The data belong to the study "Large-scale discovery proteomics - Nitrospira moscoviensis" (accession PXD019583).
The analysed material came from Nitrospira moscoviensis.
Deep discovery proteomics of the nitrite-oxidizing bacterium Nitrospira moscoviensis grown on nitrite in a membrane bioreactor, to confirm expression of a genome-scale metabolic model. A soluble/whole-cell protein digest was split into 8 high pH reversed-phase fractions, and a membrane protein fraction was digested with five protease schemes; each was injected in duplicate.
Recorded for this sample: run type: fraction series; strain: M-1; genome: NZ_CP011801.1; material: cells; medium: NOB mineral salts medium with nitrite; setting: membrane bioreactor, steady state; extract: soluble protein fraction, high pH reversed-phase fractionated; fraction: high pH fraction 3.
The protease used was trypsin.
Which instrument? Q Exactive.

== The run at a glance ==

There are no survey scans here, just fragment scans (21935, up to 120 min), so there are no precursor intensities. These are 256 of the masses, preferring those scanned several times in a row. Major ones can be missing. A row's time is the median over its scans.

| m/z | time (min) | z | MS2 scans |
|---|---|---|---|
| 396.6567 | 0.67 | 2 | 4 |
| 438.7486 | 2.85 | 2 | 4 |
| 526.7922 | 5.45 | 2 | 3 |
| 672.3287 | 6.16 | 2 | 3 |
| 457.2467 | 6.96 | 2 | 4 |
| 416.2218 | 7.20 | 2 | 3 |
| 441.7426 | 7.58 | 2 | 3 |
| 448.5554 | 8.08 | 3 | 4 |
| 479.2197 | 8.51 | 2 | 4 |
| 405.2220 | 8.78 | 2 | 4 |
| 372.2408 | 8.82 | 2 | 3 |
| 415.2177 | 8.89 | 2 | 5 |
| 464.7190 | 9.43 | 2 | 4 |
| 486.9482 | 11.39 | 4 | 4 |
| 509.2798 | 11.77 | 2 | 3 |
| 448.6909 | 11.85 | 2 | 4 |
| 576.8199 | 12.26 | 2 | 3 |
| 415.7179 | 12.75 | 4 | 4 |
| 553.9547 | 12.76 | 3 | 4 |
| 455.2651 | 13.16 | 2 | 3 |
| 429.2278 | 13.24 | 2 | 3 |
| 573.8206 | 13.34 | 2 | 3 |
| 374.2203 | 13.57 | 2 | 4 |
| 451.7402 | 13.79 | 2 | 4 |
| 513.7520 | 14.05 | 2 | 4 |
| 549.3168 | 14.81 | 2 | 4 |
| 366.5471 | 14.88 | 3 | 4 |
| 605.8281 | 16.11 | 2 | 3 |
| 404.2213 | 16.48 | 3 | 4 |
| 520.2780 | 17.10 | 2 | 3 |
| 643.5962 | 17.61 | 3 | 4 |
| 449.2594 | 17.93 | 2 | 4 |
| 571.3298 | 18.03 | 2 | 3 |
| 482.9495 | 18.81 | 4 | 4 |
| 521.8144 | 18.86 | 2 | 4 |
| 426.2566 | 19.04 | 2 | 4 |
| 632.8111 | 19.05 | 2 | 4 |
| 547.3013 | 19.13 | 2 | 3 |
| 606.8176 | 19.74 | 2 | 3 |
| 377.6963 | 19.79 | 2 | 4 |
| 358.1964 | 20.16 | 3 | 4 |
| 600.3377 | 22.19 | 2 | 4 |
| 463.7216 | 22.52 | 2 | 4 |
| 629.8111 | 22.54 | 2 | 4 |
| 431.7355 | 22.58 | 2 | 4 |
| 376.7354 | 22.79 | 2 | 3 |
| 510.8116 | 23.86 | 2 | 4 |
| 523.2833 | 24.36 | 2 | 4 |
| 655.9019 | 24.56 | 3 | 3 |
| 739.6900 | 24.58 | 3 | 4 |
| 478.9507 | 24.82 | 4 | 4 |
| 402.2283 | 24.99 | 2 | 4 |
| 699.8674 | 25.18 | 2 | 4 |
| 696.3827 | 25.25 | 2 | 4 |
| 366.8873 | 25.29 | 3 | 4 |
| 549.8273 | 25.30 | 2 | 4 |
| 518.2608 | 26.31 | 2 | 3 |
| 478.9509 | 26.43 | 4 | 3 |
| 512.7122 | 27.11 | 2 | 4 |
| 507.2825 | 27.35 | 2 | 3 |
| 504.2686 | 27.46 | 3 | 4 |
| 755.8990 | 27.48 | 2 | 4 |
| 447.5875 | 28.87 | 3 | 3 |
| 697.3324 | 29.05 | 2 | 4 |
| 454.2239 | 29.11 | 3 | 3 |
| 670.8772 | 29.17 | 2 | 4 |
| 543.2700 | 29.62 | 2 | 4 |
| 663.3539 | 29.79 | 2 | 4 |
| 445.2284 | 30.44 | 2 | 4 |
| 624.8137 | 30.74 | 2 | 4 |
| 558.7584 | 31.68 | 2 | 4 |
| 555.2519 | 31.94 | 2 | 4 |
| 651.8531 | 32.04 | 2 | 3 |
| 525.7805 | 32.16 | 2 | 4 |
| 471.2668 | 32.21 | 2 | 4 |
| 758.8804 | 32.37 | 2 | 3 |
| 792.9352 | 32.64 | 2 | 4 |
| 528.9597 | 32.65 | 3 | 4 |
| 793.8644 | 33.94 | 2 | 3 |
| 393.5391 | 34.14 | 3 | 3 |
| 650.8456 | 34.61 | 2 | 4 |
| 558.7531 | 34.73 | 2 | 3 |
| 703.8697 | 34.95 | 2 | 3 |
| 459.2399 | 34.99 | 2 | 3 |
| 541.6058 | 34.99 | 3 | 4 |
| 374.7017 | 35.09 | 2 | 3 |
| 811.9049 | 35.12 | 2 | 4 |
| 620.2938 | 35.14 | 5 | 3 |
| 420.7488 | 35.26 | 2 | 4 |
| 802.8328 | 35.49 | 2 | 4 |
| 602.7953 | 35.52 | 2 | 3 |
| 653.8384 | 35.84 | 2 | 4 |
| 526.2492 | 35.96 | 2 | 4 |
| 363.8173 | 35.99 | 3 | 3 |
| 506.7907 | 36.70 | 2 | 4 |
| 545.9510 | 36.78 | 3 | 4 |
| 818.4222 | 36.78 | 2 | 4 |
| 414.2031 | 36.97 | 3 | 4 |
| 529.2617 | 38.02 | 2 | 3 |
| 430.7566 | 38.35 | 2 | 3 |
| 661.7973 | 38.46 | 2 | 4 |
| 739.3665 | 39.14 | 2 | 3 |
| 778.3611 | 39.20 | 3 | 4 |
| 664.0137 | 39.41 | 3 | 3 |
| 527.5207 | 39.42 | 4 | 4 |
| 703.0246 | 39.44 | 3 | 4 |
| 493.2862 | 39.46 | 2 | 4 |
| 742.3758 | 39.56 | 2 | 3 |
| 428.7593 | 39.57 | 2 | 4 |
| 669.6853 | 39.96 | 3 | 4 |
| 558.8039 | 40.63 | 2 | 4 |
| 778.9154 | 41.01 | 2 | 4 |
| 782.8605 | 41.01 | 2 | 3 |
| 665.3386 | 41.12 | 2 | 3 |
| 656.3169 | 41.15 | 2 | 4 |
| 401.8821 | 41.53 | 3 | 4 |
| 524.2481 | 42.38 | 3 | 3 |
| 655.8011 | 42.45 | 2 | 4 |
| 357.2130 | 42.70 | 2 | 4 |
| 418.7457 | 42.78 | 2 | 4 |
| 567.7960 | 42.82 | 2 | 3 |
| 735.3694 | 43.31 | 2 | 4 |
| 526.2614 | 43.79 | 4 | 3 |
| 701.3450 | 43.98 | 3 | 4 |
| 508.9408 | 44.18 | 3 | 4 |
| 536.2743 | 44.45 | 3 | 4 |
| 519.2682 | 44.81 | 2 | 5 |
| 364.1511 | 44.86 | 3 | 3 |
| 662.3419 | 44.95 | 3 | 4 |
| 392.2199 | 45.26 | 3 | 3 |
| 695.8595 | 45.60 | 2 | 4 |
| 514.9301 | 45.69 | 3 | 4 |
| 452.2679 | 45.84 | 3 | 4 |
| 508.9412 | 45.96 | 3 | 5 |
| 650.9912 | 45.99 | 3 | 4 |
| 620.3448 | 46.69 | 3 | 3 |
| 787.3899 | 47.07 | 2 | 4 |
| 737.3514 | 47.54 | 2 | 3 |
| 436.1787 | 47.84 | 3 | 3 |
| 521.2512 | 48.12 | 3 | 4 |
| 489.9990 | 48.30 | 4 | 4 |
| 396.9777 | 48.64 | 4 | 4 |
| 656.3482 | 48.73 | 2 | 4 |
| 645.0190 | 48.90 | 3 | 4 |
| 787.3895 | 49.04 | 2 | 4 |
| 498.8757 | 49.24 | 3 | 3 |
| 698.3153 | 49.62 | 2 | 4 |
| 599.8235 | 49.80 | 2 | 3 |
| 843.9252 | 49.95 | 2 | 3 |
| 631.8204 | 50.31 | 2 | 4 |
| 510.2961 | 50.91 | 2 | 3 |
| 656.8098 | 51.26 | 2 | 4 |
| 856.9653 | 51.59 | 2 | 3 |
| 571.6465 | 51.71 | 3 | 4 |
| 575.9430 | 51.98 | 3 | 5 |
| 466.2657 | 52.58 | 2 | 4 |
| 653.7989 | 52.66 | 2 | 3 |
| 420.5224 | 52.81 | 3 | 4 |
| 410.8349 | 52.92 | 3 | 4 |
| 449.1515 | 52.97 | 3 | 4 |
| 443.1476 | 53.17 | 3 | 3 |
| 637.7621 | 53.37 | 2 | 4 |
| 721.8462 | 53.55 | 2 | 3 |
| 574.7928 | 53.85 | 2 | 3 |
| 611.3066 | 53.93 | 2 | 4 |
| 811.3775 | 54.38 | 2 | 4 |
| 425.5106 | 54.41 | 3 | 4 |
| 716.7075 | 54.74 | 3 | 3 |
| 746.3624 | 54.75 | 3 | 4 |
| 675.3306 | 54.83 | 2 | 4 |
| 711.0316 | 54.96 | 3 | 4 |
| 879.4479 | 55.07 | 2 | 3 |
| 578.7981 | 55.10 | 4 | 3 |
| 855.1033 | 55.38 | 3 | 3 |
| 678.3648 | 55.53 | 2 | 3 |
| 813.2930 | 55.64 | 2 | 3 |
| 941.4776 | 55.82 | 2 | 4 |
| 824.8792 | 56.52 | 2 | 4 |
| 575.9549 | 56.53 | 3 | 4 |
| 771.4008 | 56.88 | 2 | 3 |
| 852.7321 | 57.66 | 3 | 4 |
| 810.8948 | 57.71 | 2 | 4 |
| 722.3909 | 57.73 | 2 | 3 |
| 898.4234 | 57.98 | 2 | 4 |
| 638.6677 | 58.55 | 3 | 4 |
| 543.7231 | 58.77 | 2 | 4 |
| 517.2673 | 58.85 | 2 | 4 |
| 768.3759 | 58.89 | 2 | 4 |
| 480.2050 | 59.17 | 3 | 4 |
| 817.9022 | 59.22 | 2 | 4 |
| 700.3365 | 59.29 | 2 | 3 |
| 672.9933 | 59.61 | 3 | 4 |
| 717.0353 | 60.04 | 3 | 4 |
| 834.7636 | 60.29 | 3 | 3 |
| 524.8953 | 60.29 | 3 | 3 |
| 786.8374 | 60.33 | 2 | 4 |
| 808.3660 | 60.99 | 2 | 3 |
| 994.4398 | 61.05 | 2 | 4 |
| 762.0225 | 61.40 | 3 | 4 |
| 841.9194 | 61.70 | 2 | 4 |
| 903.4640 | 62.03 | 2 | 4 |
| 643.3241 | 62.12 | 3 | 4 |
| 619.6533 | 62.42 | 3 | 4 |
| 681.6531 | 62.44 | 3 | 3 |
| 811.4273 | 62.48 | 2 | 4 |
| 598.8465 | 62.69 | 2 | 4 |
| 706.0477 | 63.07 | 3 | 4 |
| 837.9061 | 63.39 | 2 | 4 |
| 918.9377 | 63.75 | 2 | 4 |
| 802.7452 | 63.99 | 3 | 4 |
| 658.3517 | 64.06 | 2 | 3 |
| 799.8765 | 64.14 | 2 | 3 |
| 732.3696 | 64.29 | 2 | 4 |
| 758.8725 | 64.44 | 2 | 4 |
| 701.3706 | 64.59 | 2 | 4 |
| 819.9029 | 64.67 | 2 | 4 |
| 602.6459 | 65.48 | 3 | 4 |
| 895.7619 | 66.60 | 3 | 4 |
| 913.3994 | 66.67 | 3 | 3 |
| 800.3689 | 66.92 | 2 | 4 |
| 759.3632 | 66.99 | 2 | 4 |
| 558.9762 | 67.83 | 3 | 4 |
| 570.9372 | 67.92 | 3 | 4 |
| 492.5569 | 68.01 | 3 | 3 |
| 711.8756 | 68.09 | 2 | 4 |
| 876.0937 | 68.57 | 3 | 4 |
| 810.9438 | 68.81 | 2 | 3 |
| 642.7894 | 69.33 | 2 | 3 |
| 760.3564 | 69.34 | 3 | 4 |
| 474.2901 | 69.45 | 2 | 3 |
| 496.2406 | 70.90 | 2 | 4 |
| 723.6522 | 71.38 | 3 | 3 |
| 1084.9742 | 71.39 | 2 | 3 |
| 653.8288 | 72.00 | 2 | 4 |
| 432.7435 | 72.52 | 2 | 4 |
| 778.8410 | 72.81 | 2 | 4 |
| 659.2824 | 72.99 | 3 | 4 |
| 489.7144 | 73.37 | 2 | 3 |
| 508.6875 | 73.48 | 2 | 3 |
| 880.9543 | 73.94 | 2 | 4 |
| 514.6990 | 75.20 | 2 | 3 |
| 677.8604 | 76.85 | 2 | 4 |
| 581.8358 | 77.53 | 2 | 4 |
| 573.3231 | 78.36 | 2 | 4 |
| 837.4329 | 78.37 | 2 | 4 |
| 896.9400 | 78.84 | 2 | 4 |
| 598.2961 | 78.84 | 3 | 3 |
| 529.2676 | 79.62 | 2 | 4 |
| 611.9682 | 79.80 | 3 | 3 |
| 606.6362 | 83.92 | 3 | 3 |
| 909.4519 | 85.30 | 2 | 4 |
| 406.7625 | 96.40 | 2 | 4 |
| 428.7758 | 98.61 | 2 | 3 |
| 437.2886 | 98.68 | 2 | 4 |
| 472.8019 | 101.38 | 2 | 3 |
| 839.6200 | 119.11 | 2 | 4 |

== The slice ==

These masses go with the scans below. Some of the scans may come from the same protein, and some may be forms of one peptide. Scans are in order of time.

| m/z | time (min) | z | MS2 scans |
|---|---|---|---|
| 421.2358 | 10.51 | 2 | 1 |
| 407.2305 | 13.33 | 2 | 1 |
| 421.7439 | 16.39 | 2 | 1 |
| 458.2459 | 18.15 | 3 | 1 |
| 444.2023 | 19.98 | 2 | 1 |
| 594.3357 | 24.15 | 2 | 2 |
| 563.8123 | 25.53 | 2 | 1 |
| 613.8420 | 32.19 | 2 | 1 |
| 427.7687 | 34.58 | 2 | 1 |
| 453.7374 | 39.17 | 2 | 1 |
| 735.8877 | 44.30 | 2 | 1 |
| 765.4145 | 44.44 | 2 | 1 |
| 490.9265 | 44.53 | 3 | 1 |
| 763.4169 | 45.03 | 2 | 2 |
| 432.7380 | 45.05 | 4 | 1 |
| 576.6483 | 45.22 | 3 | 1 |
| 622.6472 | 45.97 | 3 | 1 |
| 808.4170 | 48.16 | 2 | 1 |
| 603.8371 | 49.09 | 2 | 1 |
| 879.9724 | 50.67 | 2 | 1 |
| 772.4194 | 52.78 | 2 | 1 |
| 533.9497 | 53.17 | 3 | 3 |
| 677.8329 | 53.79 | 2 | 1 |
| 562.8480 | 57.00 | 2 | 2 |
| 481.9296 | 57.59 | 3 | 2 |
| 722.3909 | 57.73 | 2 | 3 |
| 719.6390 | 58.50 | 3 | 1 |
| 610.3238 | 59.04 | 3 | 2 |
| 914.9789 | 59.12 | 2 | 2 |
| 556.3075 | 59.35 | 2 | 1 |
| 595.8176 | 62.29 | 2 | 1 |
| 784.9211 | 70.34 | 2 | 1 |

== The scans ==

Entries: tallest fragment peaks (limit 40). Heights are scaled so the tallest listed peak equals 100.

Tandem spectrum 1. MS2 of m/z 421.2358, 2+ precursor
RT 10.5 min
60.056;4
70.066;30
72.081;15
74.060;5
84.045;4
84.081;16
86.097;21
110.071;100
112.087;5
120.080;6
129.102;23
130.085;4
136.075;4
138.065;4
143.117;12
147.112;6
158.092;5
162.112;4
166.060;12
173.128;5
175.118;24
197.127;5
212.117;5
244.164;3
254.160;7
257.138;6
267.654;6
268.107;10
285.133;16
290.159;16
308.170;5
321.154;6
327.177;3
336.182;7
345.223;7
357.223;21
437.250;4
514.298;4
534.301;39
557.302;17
Plausible peptides:
- GIHPVYR | 95%
Interpreted peaks:
ion	m/z
imm P	70.066
imm V	72.081
imm L/I	86.097
imm H	110.071
imm R-NH3	112.087
imm Y	136.075
a2	143.117
y1-NH3	158.092
y1	175.118
internal PV	197.127
y4++	267.654
b3-H2O	290.159
b3	308.170
y2-NH3	321.154
y5++	336.182
y3	437.250
y4	534.301

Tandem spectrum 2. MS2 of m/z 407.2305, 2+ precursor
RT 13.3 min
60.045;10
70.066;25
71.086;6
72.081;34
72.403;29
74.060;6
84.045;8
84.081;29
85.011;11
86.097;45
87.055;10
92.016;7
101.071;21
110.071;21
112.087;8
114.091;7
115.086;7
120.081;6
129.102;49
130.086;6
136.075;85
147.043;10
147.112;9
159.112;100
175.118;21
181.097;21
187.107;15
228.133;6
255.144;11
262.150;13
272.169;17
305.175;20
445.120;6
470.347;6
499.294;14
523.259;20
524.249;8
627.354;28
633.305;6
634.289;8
Plausible peptides:
- SVQLNPR | 95%
Interpreted peaks:
ion	m/z
a1	60.045
imm P	70.066
imm V	72.081
imm Q-NH3	84.045
imm L/I	86.097
imm N	87.055
imm Q	101.071
imm R-NH3	112.087
a2	159.112
y1	175.118
b2	187.107
internal VQ	228.133
y2-NH3	255.144
y2	272.169
y4	499.294
y5	627.354

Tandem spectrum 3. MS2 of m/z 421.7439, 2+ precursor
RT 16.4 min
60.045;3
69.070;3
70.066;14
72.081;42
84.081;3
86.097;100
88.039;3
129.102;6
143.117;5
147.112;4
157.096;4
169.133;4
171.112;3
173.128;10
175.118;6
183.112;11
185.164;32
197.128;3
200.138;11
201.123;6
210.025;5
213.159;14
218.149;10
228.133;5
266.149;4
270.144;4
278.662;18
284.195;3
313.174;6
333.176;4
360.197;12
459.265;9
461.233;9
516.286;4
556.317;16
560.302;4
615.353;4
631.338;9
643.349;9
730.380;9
Plausible peptides: unidentified
Some peaks fit a peptide that may have been co-isolated: VLAVGADAK, charge 2, m/z 422.25; its peaks: y1 147.112, b2 213.159, y2 218.149, b3 284.195, y3 333.176, y5 461.233, y6 560.302, y7 631.338

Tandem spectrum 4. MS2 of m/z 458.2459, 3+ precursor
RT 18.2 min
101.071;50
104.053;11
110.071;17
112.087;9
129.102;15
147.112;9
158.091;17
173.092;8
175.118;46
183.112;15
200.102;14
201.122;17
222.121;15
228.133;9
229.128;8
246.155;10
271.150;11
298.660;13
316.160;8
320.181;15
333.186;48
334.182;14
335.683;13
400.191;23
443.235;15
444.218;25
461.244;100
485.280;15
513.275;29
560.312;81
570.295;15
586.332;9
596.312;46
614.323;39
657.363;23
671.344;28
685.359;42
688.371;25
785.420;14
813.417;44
Plausible peptides:
- NRELTAQVQSAR | 99%
Interpreted peaks:
ion	m/z
imm Q	101.071
imm R-NH3	112.087
y1-NH3	158.091
internal TA	173.092
y1	175.118
internal AQ	200.102
y4-H2O++	222.121
internal QV	228.133
y2-NH3	229.128
y2	246.155
b2	271.150
b5-H2O++	298.660
y3-NH3	316.160
y3	333.186
b6-H2O++	334.182
y6-H2O++	335.683
b3	400.191
y4-H2O	443.235
y4-NH3	444.218
y4	461.244
a4	485.280
b4	513.275
y5	560.312
a5	586.332
b5-H2O	596.312
b5	614.323
a6	657.363
y6-NH3	671.344
b6	685.359
y6	688.371
a7	785.420
b7	813.417

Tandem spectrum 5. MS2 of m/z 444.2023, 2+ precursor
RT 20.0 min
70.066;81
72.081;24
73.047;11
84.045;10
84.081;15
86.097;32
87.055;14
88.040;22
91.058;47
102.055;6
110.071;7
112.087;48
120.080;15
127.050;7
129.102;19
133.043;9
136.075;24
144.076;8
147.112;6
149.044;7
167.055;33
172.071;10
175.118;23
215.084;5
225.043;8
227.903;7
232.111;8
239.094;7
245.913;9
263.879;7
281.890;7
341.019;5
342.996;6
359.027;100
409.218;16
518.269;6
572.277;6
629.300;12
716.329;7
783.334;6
Plausible peptides:
- NGSGYSFR | 99%
Interpreted peaks:
ion	m/z
a1	87.055
imm R-NH3	112.087
imm F	120.080
imm Y	136.075
a2	144.076
b2	172.071
y1	175.118
y3	409.218
y4	572.277
y5	629.300
y6	716.329

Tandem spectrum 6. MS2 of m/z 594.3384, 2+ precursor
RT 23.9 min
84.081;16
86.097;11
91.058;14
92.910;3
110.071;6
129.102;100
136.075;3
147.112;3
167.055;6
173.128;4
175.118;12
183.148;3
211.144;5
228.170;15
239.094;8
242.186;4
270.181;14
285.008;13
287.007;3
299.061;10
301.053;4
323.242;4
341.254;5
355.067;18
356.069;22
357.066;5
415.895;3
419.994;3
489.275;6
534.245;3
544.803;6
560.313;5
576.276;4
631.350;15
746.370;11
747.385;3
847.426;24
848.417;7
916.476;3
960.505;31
Plausible peptides:
- VKLTDAAGGTVR | 99%
Interpreted peaks:
ion	m/z
imm K-NH3	84.081
imm L/I	86.097
y1	175.118
b2-NH3	211.144
b2	228.170
b3-H2O	323.242
b3	341.254
y5	489.275
y11++	544.803
y6	560.313
y7	631.350
y8	746.370
y9	847.426
y10	960.505

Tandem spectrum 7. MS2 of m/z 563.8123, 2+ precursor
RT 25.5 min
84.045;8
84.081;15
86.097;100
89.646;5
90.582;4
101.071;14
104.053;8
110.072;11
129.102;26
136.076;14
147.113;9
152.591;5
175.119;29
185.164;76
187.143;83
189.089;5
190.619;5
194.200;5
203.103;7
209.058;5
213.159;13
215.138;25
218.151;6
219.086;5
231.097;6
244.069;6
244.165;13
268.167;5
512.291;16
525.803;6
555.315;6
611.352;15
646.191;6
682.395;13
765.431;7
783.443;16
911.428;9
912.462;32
Plausible peptides:
- TLETAVTHVR | 99%
Interpreted peaks:
ion	m/z
imm E-H2O	84.045
imm L/I	86.097
imm H	110.072
y1	175.119
a2	187.143
internal ET-CO	203.103
b2	215.138
internal ET	231.097
y4	512.291
y6	682.395
y7-H2O	765.431
y7	783.443

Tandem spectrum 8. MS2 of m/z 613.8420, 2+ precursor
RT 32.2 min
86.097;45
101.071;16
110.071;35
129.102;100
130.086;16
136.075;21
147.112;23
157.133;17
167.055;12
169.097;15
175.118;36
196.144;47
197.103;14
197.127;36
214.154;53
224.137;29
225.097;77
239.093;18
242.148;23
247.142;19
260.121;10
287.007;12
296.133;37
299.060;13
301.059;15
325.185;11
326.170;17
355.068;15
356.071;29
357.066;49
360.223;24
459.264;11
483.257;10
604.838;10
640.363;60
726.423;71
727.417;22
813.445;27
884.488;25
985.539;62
Plausible peptides:
- QLTASPAVAAAAR | 99%
Interpreted peaks:
ion	m/z
imm L/I	86.097
a1	101.071
y1	175.118
a2	214.154
b2-H2O	224.137
b2	242.148
internal TAS	260.121
b3-H2O	325.185
b3-NH3	326.170
y5	459.264
b5-H2O	483.257
p-H2O++	604.838
y8	726.423
y9	813.445
y10	884.488
y11	985.539

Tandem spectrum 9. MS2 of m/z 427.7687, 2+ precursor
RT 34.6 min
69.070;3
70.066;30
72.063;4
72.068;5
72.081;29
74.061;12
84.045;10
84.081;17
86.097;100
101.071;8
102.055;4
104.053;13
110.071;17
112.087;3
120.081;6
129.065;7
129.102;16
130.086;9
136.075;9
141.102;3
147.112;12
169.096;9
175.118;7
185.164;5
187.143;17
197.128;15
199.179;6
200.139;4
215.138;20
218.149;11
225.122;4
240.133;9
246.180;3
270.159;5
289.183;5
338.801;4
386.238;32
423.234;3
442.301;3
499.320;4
Plausible peptides:
- EILIPAAK | 99%
Interpreted peaks:
ion	m/z
imm P	70.066
imm E-H2O	84.045
imm K-NH3	84.081
imm L/I	86.097
a1	102.055
y1-H2O	129.102
y1-NH3	130.086
internal PA-CO	141.102
y1	147.112
internal PA	169.096
y2-H2O	200.139
a2	215.138
y2	218.149
b2-H2O	225.122
internal PAA	240.133
y3	289.183
y4	386.238
y5	499.320

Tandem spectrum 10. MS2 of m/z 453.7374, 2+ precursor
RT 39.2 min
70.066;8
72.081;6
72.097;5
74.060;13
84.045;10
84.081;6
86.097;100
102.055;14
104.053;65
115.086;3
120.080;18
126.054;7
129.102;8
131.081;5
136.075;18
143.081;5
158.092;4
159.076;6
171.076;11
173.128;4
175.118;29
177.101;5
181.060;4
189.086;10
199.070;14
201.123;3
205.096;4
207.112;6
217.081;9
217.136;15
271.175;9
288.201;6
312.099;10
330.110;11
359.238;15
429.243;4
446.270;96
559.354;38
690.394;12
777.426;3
Plausible peptides:
- ESMISALR | 99%
Interpreted peaks:
ion	m/z
imm E-H2O	84.045
imm L/I	86.097
a1	102.055
imm M	104.053
internal SA-CO	131.081
y1-NH3	158.092
internal SA	159.076
internal IS-CO	173.128
y1	175.118
a2	189.086
b2-H2O	199.070
internal IS	201.123
b2	217.081
y2-NH3	271.175
y2	288.201
b3-H2O	330.110
y3	359.238
y4-NH3	429.243
y4	446.270
y5	559.354
y6	690.394
y7	777.426

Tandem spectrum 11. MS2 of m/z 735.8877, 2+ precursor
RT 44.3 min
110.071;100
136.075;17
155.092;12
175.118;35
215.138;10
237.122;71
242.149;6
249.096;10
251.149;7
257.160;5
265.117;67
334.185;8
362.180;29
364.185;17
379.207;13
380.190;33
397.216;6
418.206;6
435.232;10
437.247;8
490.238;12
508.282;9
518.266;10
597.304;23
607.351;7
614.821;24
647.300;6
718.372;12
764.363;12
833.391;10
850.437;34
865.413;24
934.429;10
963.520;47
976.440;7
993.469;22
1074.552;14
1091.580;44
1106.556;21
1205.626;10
Plausible peptides:
- ELHQLDQVAYVR | 99%
Interpreted peaks:
ion	m/z
imm H	110.071
imm Y	136.075
y1	175.118
a2	215.138
internal QL	242.149
internal LH	251.149
y2-NH3	257.160
b3-H2O	362.180
internal LHQ	379.207
b3	380.190
y3	437.247
b4-H2O	490.238
y4	508.282
y5	607.351
y10++	614.821
y7	850.437
y8	963.520
y9-NH3	1074.552
y9	1091.580
Probable second peptide in the scan: TYVLQTSQNPYR, charge 2, m/z 735.37; its peaks: b2 265.117, b3 364.185, y3 435.232, y6 764.363, y7 865.413, y8 993.469, y9 1106.556, y10 1205.626

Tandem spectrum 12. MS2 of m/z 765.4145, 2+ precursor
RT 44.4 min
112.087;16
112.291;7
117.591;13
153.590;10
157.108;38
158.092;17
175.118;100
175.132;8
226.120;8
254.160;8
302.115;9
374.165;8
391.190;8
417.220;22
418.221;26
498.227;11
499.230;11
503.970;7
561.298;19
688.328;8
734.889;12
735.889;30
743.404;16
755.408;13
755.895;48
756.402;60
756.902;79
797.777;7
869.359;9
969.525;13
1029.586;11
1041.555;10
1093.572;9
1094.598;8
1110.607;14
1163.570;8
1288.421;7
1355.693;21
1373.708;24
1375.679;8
Plausible peptides:
- RPISTATIEAVTDR | 90%
Interpreted peaks:
ion	m/z
imm R-NH3	112.087
y1-H2O	157.108
y1-NH3	158.092
y1	175.118
b2	254.160
y3-NH3	374.165
y3	391.190
y5	561.298
p-H2O++	756.402
p-NH3++	756.902
b9	969.525
y11	1163.570
b13	1355.693
y13	1373.708

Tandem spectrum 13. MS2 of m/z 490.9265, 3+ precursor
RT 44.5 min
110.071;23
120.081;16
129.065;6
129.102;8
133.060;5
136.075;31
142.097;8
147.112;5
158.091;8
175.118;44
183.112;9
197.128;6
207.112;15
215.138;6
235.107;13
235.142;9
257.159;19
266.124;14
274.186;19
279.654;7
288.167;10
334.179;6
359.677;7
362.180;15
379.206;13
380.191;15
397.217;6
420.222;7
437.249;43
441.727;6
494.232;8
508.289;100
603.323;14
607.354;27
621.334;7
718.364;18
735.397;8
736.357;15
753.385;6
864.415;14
Same neutral mass as scan 11, at another charge and at about the same time. The peaks in common include scan 11's b3, y1, y3, y4 and y5.
Plausible peptides:
- ELHQLDQVAYVR | 99%
Interpreted peaks:
ion	m/z
imm H	110.071
imm Y	136.075
y1-NH3	158.091
y1	175.118
internal AY-CO	207.112
a2	215.138
internal AY	235.107
y2-NH3	257.159
internal HQ	266.124
y2	274.186
b6-H2O++	359.677
b3-H2O	362.180
internal LHQ	379.206
b3	380.191
y3-NH3	420.222
y3	437.249
internal HQLD	494.232
y4	508.289
b5-H2O	603.323
y5	607.354
b5	621.334
b6	736.357
b7	864.415

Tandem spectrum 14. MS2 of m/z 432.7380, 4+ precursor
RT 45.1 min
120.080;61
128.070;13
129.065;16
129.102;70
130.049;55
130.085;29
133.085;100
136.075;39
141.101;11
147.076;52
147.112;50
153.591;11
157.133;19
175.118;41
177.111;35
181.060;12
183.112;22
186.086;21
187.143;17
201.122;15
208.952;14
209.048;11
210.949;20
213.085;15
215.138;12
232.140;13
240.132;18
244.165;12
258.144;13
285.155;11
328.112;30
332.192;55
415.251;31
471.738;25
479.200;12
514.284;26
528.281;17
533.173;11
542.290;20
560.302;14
Plausible peptides:
- KMNKLPDDIIEVGQK | 90%
Interpreted peaks:
ion	m/z
y1-H2O	129.102
y1-NH3	130.085
y1	147.112
y2-NH3	258.144
internal VGQ	285.155
internal PDD	328.112
y3	332.192
b8++	471.738
b9++	528.281
y5-H2O	542.290
y5	560.302

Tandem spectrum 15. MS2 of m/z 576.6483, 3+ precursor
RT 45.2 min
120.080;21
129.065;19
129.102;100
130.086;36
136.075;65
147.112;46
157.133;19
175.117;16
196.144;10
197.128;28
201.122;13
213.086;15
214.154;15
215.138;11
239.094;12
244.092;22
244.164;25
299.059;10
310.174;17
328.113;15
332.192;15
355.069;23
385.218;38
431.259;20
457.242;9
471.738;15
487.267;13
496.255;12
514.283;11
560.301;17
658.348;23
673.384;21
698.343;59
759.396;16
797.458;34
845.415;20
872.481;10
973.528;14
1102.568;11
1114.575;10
Same neutral mass as scan 14, in a different charge state and at about the same time. Recurring here: scan 14's b8++, y1, y3 and y5.
Plausible peptides:
- KMNKLPDDIIEVGQK | 90%
Interpreted peaks:
ion	m/z
y1-H2O	129.102
y1-NH3	130.086
y1	147.112
y3	332.192
y4	431.259
b8++	471.738
y5	560.301
y6	673.384

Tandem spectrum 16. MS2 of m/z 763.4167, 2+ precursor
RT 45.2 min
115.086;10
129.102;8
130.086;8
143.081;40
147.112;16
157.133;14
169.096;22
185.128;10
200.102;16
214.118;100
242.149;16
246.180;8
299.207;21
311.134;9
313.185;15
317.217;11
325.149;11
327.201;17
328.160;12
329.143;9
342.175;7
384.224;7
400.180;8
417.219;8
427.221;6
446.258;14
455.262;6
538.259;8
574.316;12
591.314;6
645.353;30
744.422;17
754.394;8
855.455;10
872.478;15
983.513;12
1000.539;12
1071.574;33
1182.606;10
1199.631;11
Plausible peptides:
- AAALQAQQVAQEAVK | 99%
Interpreted peaks:
ion	m/z
a2	115.086
y1-H2O	129.102
y1-NH3	130.086
b2	143.081
y1	147.112
internal AL-CO	157.133
internal AL	185.128
internal QA	200.102
b3	214.118
internal LQ	242.149
y2	246.180
y3-H2O	299.207
internal AQE-H2O	311.134
internal ALQ	313.185
y3	317.217
b4	327.201
internal QAQ	328.160
internal AQE	329.143
internal AALQ	384.224
internal AQEA	400.180
y4	446.258
b5	455.262
y5	574.316
y11-H2O++	591.314
y6	645.353
y7	744.422
y8-NH3	855.455
y8	872.478
y9-NH3	983.513
y9	1000.539
y10	1071.574
y11-NH3	1182.606
y11	1199.631

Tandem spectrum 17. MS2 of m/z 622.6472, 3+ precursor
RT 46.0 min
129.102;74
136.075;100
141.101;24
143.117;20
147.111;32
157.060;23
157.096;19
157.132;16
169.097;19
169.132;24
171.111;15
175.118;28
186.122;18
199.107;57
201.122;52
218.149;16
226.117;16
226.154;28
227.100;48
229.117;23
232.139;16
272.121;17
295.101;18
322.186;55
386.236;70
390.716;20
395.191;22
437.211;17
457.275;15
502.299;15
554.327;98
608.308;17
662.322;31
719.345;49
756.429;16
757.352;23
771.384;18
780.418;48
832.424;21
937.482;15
Plausible peptides:
- DLTPKDTPSMPEPAPAAK | 90%
Interpreted peaks:
ion	m/z
y1-H2O	129.102
y1	147.111
a2	201.122
y2	218.149
b2	229.117
y4	386.236
y8++	390.716
internal PEPA	395.191
y5	457.275
y6	554.327
b7	771.384
y8	780.418

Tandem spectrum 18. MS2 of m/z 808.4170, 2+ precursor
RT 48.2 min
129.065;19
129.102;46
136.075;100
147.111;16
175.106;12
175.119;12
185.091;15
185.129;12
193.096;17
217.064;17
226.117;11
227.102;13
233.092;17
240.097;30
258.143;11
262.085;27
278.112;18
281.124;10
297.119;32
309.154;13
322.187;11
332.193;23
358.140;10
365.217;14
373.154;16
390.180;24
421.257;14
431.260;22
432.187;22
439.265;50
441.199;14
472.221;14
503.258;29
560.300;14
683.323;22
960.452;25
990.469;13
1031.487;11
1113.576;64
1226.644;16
Against scan 14, the neutral mass is about 112.10 Da lighter. The peaks in common include that scan's y1, y3 and y5.
Plausible peptides:
- M[+15.9949]NKLPDDIIEVGQK | 99%
Interpreted peaks:
ion	m/z
y1-H2O	129.102
y1	147.111
y2-NH3	258.143
b2	262.085
y3	332.193
b3-NH3	373.154
b3	390.180
y4	431.260
b4-CH4SO	439.265
internal LPDD	441.199
b4	503.258
y5	560.300
internal PDDIIE	683.323
y10	1113.576
y11	1226.644

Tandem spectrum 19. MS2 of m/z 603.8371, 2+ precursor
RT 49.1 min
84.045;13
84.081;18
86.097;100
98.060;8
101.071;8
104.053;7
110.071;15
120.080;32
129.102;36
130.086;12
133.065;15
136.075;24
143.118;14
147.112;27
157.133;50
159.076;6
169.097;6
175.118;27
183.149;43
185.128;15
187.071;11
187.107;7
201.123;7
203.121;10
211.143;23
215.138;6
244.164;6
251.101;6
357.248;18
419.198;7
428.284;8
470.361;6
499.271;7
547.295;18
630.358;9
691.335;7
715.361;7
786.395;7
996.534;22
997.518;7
Plausible peptides:
- LPPLADGDAPLK | 99%
Interpreted peaks:
ion	m/z
imm K-NH3	84.081
imm L/I	86.097
y1-H2O	129.102
y1-NH3	130.086
y1	147.112
internal LA-CO	157.133
internal AD-CO	159.076
internal AP	169.097
a2	183.149
internal LA	185.128
internal AD	187.071
b2	211.143
y3	357.248
y4	428.284
y11++	547.295
y7	715.361
y8	786.395
y10	996.534

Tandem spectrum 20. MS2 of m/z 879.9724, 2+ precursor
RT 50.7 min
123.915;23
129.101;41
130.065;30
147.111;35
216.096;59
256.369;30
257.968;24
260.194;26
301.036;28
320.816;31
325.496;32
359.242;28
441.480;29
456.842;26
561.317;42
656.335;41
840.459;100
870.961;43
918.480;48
Plausible peptides:
- DRAALEAIKNDTEALK with an M+1 precursor | 90%
Interpreted peaks:
ion	m/z
y1-H2O	129.101
y1	147.111
y2	260.194
y5	561.317
b6	656.335
b8	840.459
p-NH3++	870.961
y8	918.480

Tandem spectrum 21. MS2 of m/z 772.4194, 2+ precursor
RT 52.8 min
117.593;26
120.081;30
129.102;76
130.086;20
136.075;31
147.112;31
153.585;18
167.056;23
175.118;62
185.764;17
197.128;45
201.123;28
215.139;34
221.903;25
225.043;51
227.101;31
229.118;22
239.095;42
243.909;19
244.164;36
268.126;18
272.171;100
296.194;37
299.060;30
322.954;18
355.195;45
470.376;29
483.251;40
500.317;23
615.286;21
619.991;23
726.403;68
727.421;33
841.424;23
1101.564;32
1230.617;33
Plausible peptides:
- LTVEFIDPEKQPK | 99%
Interpreted peaks:
ion	m/z
imm F	120.081
y1-H2O	129.102
y1-NH3	130.086
y1	147.112
b2-H2O	197.128
b2	215.139
y2	244.164
b3-H2O	296.194
y3-NH3	355.195
internal PEKQ	483.251
y4	500.317
y6	726.403
y10	1230.617

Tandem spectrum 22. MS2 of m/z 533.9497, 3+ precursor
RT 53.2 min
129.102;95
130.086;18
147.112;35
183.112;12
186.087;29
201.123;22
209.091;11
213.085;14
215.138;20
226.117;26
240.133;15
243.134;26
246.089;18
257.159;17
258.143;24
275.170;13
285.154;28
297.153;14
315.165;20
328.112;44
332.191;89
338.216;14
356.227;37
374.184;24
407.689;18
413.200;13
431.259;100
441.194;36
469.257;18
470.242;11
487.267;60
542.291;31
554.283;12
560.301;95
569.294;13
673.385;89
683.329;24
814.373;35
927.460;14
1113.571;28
Compared with scan 18, this peptide measures about 15.99 Da lighter. Recurring here: scan 18's y1, y3, y4, y5 and y10. Shifted by that mass: that scan's b2 to 246.089, b3 to 374.184, b4 to 487.267.
Plausible peptides:
- MNKLPDDIIEVGQK | 99%
Interpreted peaks:
ion	m/z
y1-H2O	129.102
y1-NH3	130.086
y1	147.112
internal GQ	186.087
internal PD	213.085
internal IE-CO	215.138
internal IE	243.134
b2	246.089
y2-H2O	257.159
y2-NH3	258.143
y2	275.170
internal VGQ	285.154
y3-NH3	315.165
internal PDD	328.112
y3	332.191
internal NKL	356.227
b3	374.184
b7++	407.689
y4	431.259
internal LPDD	441.194
b4-H2O	469.257
b4-NH3	470.242
b4	487.267
y5-H2O	542.291
internal PDDII	554.283
y5	560.301
y6	673.385
b7	814.373
b8	927.460
y10	1113.571

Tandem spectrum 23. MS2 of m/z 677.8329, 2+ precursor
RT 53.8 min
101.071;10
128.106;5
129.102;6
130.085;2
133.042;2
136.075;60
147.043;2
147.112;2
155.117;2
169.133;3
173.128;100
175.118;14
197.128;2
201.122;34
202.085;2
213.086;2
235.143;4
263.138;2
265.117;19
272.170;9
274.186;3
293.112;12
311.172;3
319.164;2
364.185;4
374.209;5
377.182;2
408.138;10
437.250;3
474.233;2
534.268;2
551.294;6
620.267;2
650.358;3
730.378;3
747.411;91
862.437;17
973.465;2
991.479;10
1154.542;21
Plausible peptides:
- TVYEDPVNYVR | 99%
Interpreted peaks:
ion	m/z
imm Y	136.075
internal PV-CO	169.133
a2	173.128
y1	175.118
internal PV	197.128
b2	201.122
internal DP	213.086
internal VY-CO	235.143
internal VY	263.138
internal YE-CO	265.117
y2	274.186
internal YE	293.112
internal PVN	311.172
b3	364.185
y6++	374.209
internal VNY	377.182
internal YED	408.138
y3	437.250
internal PVNY	474.233
y4-NH3	534.268
y4	551.294
y5	650.358
y6-NH3	730.378
y6	747.411
y7	862.437
y8-H2O	973.465
y8	991.479
y9	1154.542

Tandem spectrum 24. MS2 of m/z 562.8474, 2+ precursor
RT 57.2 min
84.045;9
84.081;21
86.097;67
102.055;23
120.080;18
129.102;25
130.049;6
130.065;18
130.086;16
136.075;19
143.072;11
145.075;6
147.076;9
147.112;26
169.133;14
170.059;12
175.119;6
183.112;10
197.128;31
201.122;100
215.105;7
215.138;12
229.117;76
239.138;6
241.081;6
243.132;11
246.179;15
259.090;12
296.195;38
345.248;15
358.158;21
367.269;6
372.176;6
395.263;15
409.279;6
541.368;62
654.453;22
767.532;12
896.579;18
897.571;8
Plausible peptides:
- VEEILPVVVK | 99%
Interpreted peaks:
ion	m/z
imm E-H2O	84.045
imm K-NH3	84.081
imm L/I	86.097
imm E	102.055
y1-H2O	129.102
y1-NH3	130.086
y1	147.112
internal PV-CO	169.133
internal PV	197.128
a2	201.122
internal EI-CO	215.138
b2	229.117
internal EE-H2O	241.081
internal EI	243.132
y2	246.179
internal EE	259.090
internal PVV	296.195
y3	345.248
b3	358.158
internal EEI	372.176
internal PVVV	395.263
internal LPVV	409.279
y5	541.368
y6	654.453
y7	767.532
y8	896.579

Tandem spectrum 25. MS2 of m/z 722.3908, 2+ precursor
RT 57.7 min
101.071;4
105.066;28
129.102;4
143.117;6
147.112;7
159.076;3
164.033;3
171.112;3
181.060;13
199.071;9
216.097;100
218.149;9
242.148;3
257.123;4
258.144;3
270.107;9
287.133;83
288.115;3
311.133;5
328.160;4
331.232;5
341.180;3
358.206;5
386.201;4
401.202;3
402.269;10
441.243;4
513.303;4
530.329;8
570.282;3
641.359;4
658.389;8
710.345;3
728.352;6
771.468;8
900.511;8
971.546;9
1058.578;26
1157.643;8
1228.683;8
Plausible peptides:
- SQAVSAEIQQALAK | 99%
Interpreted peaks:
ion	m/z
imm Q	101.071
y1-H2O	129.102
internal AV-CO	143.117
y1	147.112
internal SA	159.076
internal AV	171.112
b2-NH3	199.071
b2	216.097
y2	218.149
internal IQ	242.148
internal QQ	257.123
internal AVS	258.144
b3-NH3	270.107
b3	287.133
internal QQA	328.160
y3	331.232
a4	358.206
b4	386.201
internal SAEI	401.202
y4	402.269
internal IQQA	441.243
y5-NH3	513.303
y5	530.329
y6-NH3	641.359
y6	658.389
y7	771.468
y8	900.511
y9	971.546
y10	1058.578
y11	1157.643
y12	1228.683

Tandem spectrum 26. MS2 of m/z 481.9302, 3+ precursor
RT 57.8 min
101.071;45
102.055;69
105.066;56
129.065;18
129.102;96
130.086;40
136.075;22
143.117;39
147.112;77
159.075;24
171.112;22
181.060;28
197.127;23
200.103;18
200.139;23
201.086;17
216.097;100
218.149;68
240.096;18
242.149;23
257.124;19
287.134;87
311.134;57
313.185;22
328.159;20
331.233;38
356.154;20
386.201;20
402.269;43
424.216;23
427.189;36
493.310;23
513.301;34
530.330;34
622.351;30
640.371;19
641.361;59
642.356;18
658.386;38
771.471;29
The same neutral mass as scan 25, at another charge and at about the same time. Recurring here: that scan's b4, y1, y2, y3, y4, y5, y6 and y7.
Plausible peptides:
- SQAVSAEIQQALAK | 99%
Interpreted peaks:
ion	m/z
imm Q	101.071
imm E	102.055
y1-H2O	129.102
y1-NH3	130.086
internal AV-CO	143.117
y1	147.112
internal SA	159.075
internal AV	171.112
internal QA	200.103
y2-H2O	200.139
internal AE	201.086
b2	216.097
y2	218.149
internal IQ	242.149
internal QQ	257.124
b3	287.134
internal QAL	313.185
internal QQA	328.159
y3	331.233
b4	386.201
y4	402.269
y5-NH3	513.301
y5	530.330
y6-NH3	641.361
y6	658.386
y7	771.471

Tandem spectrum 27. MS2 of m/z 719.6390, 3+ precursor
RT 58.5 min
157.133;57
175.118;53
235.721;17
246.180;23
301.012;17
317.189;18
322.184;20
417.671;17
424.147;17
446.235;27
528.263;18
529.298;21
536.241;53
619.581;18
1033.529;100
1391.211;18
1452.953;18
Plausible peptides: not identified

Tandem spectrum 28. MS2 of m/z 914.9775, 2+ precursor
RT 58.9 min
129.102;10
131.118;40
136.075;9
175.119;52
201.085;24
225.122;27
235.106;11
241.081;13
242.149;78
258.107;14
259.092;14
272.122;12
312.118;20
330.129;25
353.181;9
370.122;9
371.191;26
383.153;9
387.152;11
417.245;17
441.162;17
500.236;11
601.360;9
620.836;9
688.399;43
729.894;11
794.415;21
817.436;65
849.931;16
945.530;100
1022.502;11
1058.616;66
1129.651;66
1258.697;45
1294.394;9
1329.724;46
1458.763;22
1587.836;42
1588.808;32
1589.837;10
Plausible peptides:
- LQEEAEAIKESALLER | 90%
Interpreted peaks:
ion	m/z
y1	175.119
internal EA	201.085
b2-NH3	225.122
internal EE-H2O	241.081
b2	242.149
internal QE	258.107
internal EE	259.092
internal AEA	272.122
internal EEA-H2O	312.118
internal EEA	330.129
b3-H2O	353.181
b3	371.191
internal QEE	387.152
y3	417.245
b4	500.236
y5	601.360
y11-H2O++	620.836
y6	688.399
y13++	729.894
y14++	794.415
y7	817.436
y15-NH3++	849.931
y8	945.530
y9	1058.616
y10	1129.651
y11	1258.697
y12	1329.724
y13	1458.763
y14	1587.836

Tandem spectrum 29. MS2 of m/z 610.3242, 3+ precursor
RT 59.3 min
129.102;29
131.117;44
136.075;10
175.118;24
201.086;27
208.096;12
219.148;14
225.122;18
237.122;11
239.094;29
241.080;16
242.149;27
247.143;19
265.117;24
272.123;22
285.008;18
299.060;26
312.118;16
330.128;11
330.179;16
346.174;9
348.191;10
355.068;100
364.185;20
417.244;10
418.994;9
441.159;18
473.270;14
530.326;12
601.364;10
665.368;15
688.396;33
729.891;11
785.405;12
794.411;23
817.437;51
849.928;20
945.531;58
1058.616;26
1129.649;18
The same neutral mass as scan 28, at another charge and at about the same time. Recurring here: scan 28's y5, y6, y7, y8, y9, y10, y13++ and y14++.
Plausible peptides:
- LQEEAEAIKESALLER | 99%
Interpreted peaks:
ion	m/z
y1	175.118
internal EA	201.086
b2-NH3	225.122
b2	242.149
internal AEA	272.123
internal EEA-H2O	312.118
internal EEA	330.128
y3	417.244
y8++	473.270
y4	530.326
y5	601.364
y12++	665.368
y6	688.396
y13++	729.891
y14-H2O++	785.405
y14++	794.411
y7	817.437
y15-NH3++	849.928
y8	945.531
y9	1058.616
y10	1129.649

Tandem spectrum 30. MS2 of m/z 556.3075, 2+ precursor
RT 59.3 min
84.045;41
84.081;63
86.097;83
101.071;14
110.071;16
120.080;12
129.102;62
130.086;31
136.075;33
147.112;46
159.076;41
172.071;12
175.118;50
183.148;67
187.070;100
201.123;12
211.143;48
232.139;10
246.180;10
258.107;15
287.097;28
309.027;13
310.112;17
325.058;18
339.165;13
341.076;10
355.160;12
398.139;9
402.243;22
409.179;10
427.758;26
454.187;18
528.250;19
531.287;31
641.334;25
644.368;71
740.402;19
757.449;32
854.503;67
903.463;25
Plausible peptides:
- DAAPLLEAVGR | 99%
Interpreted peaks:
ion	m/z
imm E-H2O	84.045
imm L/I	86.097
a2	159.076
y1	175.118
internal PL-CO	183.148
b2	187.070
internal PL	211.143
y2	232.139
b3	258.107
b4	355.160
y4	402.243
y8++	427.758
y5	531.287
y6	644.368
y7	757.449
y8	854.503

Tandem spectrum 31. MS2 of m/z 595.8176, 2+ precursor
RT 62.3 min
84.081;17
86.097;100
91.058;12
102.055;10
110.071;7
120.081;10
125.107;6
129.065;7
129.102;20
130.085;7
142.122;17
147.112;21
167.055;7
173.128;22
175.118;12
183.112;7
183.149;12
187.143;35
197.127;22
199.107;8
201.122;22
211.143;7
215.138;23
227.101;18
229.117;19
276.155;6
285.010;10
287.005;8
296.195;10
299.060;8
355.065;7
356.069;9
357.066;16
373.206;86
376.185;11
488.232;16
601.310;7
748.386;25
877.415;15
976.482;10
Relative to scan 21, this peptide measures about 353.20 Da lighter. Shared peaks include that scan's b2 and y1. Shifted by that mass: scan 21's y6 to 373.206 (y3 here), y10 to 877.415 (y7 here).
Plausible peptides:
- LTVEFIDPEK | 99%
Interpreted peaks:
ion	m/z
imm K-NH3	84.081
imm L/I	86.097
imm E	102.055
imm F	120.081
y1-H2O	129.102
y1-NH3	130.085
y1	147.112
internal TV-CO	173.128
internal TV-H2O	183.112
a2	187.143
b2-H2O	197.127
internal PE-CO	199.107
internal TV	201.122
b2	215.138
internal PE	227.101
internal VE	229.117
y2	276.155
b3-H2O	296.195
y3	373.206
internal VEF	376.185
y4	488.232
y5	601.310
y6	748.386
y7	877.415
y8	976.482

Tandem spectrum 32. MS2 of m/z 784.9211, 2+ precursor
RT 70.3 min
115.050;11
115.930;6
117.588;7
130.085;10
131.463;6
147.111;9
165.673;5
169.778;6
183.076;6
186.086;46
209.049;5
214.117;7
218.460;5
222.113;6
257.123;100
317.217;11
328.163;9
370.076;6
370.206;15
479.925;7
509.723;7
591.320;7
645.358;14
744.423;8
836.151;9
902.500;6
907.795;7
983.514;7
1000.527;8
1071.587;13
Compared with scan 16, this peptide measures about 43.01 Da heavier. Shared peaks include scan 16's y1, y3, y6, y7, y9 and y10. Shifted by that mass: scan 16's b2 to 186.086, b3 to 257.123, b4 to 370.206.
Plausible peptides:
- [+43.0058]-AAALQAQQVAQEAVK | 90%
Interpreted peaks:
ion	m/z
b1	115.050
y1-NH3	130.085
y1	147.111
b2	186.086
b3	257.123
y3	317.217
internal QAQ	328.163
b4	370.206
y11-H2O++	591.320
y6	645.358
y7	744.423
y9-NH3	983.514
y9	1000.527
y10	1071.587

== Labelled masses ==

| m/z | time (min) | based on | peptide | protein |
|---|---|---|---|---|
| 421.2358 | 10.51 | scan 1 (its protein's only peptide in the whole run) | GIHPVYR | rpmE (rests on one peptide) |
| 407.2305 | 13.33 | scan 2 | SVQLNPR | Putative Type IV pilus biogenesis/stability protein PilW (A0A0K2GGJ3) |
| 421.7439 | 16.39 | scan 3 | not assigned | - |
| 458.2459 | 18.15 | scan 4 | NRELTAQVQSAR | LysM domain-containing protein (A0A0K2GCW8) |
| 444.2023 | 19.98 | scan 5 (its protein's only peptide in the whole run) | NGSGYSFR | Uncharacterized protein (A0A0K2GHK7) (rests on one peptide) |
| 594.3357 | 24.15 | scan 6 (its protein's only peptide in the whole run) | VKLTDAAGGTVR | YtkA-like domain-containing protein (A0A0K2GED3) (rests on one peptide) |
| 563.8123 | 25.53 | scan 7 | TLETAVTHVR | rimM |
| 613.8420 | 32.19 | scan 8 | QLTASPAVAAAAR | PD-(D/E)XK endonuclease-like domain-containing protein (A0A0K2GCJ3) |
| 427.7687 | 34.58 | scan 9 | EILIPAAK | rimM |
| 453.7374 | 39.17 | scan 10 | ESMISALR | htpX |
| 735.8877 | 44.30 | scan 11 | ELHQLDQVAYVR | nrdR |
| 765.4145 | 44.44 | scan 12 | RPISTATIEAVTDR | nrdR |
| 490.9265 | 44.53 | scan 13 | ELHQLDQVAYVR | nrdR |
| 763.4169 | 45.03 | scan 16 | AAALQAQQVAQEAVK | DUF4398 domain-containing protein (A0A0K2G6Y9) |
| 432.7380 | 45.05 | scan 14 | KMNKLPDDIIEVGQK | LysM domain-containing protein (A0A0K2GCW8) |
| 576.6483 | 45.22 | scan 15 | KMNKLPDDIIEVGQK | LysM domain-containing protein (A0A0K2GCW8) |
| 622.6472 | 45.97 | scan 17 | DLTPKDTPSMPEPAPAAK | LysM domain-containing protein (A0A0K2GCW8) |
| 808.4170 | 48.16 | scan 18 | M[+15.9949]NKLPDDIIEVGQK | LysM domain-containing protein (A0A0K2GCW8) |
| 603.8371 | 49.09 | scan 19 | LPPLADGDAPLK | PD-(D/E)XK endonuclease-like domain-containing protein (A0A0K2GCJ3) |
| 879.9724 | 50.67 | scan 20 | DRAALEAIKNDTEALK with an M+1 precursor | DUF4398 domain-containing protein (A0A0K2G6Y9) |
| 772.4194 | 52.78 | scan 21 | LTVEFIDPEKQPK | Uncharacterized protein (A0A0K2G9R6) |
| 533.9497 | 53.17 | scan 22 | MNKLPDDIIEVGQK | LysM domain-containing protein (A0A0K2GCW8) |
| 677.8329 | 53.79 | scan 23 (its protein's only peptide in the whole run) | TVYEDPVNYVR | Lipoprotein (A0A0K2GAC5) (rests on one peptide) |
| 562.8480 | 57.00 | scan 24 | VEEILPVVVK | nrdR |
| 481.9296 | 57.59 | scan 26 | SQAVSAEIQQALAK | DUF4398 domain-containing protein (A0A0K2G6Y9) |
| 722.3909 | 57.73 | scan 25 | SQAVSAEIQQALAK | DUF4398 domain-containing protein (A0A0K2G6Y9) |
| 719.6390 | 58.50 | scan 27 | not assigned | - |
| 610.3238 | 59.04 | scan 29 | LQEEAEAIKESALLER | LysM domain-containing protein (A0A0K2GCW8) |
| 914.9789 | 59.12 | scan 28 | LQEEAEAIKESALLER | LysM domain-containing protein (A0A0K2GCW8) |
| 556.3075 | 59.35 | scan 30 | DAAPLLEAVGR | PD-(D/E)XK endonuclease-like domain-containing protein (A0A0K2GCJ3) |
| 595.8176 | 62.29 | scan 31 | LTVEFIDPEK | Uncharacterized protein (A0A0K2G9R6) |
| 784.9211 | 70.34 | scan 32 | [+43.0058]-AAALQAQQVAQEAVK | DUF4398 domain-containing protein (A0A0K2G6Y9) |

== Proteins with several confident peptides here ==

- Scans 4, 14, 15, 17, 18, 22, 28 and 29: 5 peptides of LysM domain-containing protein (NITMOv2_2298, A0A0K2GCW8). These scans cover residues 81-92, 98-113, 151-168 and 198-212 of its 218 residues.
- Scans 7 and 9: 2 peptides of Ribosome maturation factor RimM (rimM, A0A0K2GG81). These scans cover residues 50-59 and 142-149 of its 172 residues.
- Scans 8, 19 and 30: 3 peptides of PD-(D/E)XK endonuclease-like domain-containing protein (NITMOv2_2265, A0A0K2GCJ3). These scans cover residues 639-651, 696-706 and 886-897 of its 1059 residues.
- Scans 11, 12, 13 and 24: 3 peptides of Transcriptional repressor NrdR (nrdR, A0A0K2G6T1). These scans cover residues 44-53, 77-90 and 115-126 of its 154 residues.
- Scans 16, 20, 25, 26 and 32: 3 peptides of DUF4398 domain-containing protein (NITMOv2_0279, A0A0K2G6Y9). These scans cover residues 109-123, 137-152 and 181-194 of its 206 residues.
- Scans 21 and 31: 2 peptides of Uncharacterized protein (NITMOv2_1173, A0A0K2G9R6). These scans cover residues 150-162 of its 507 residues.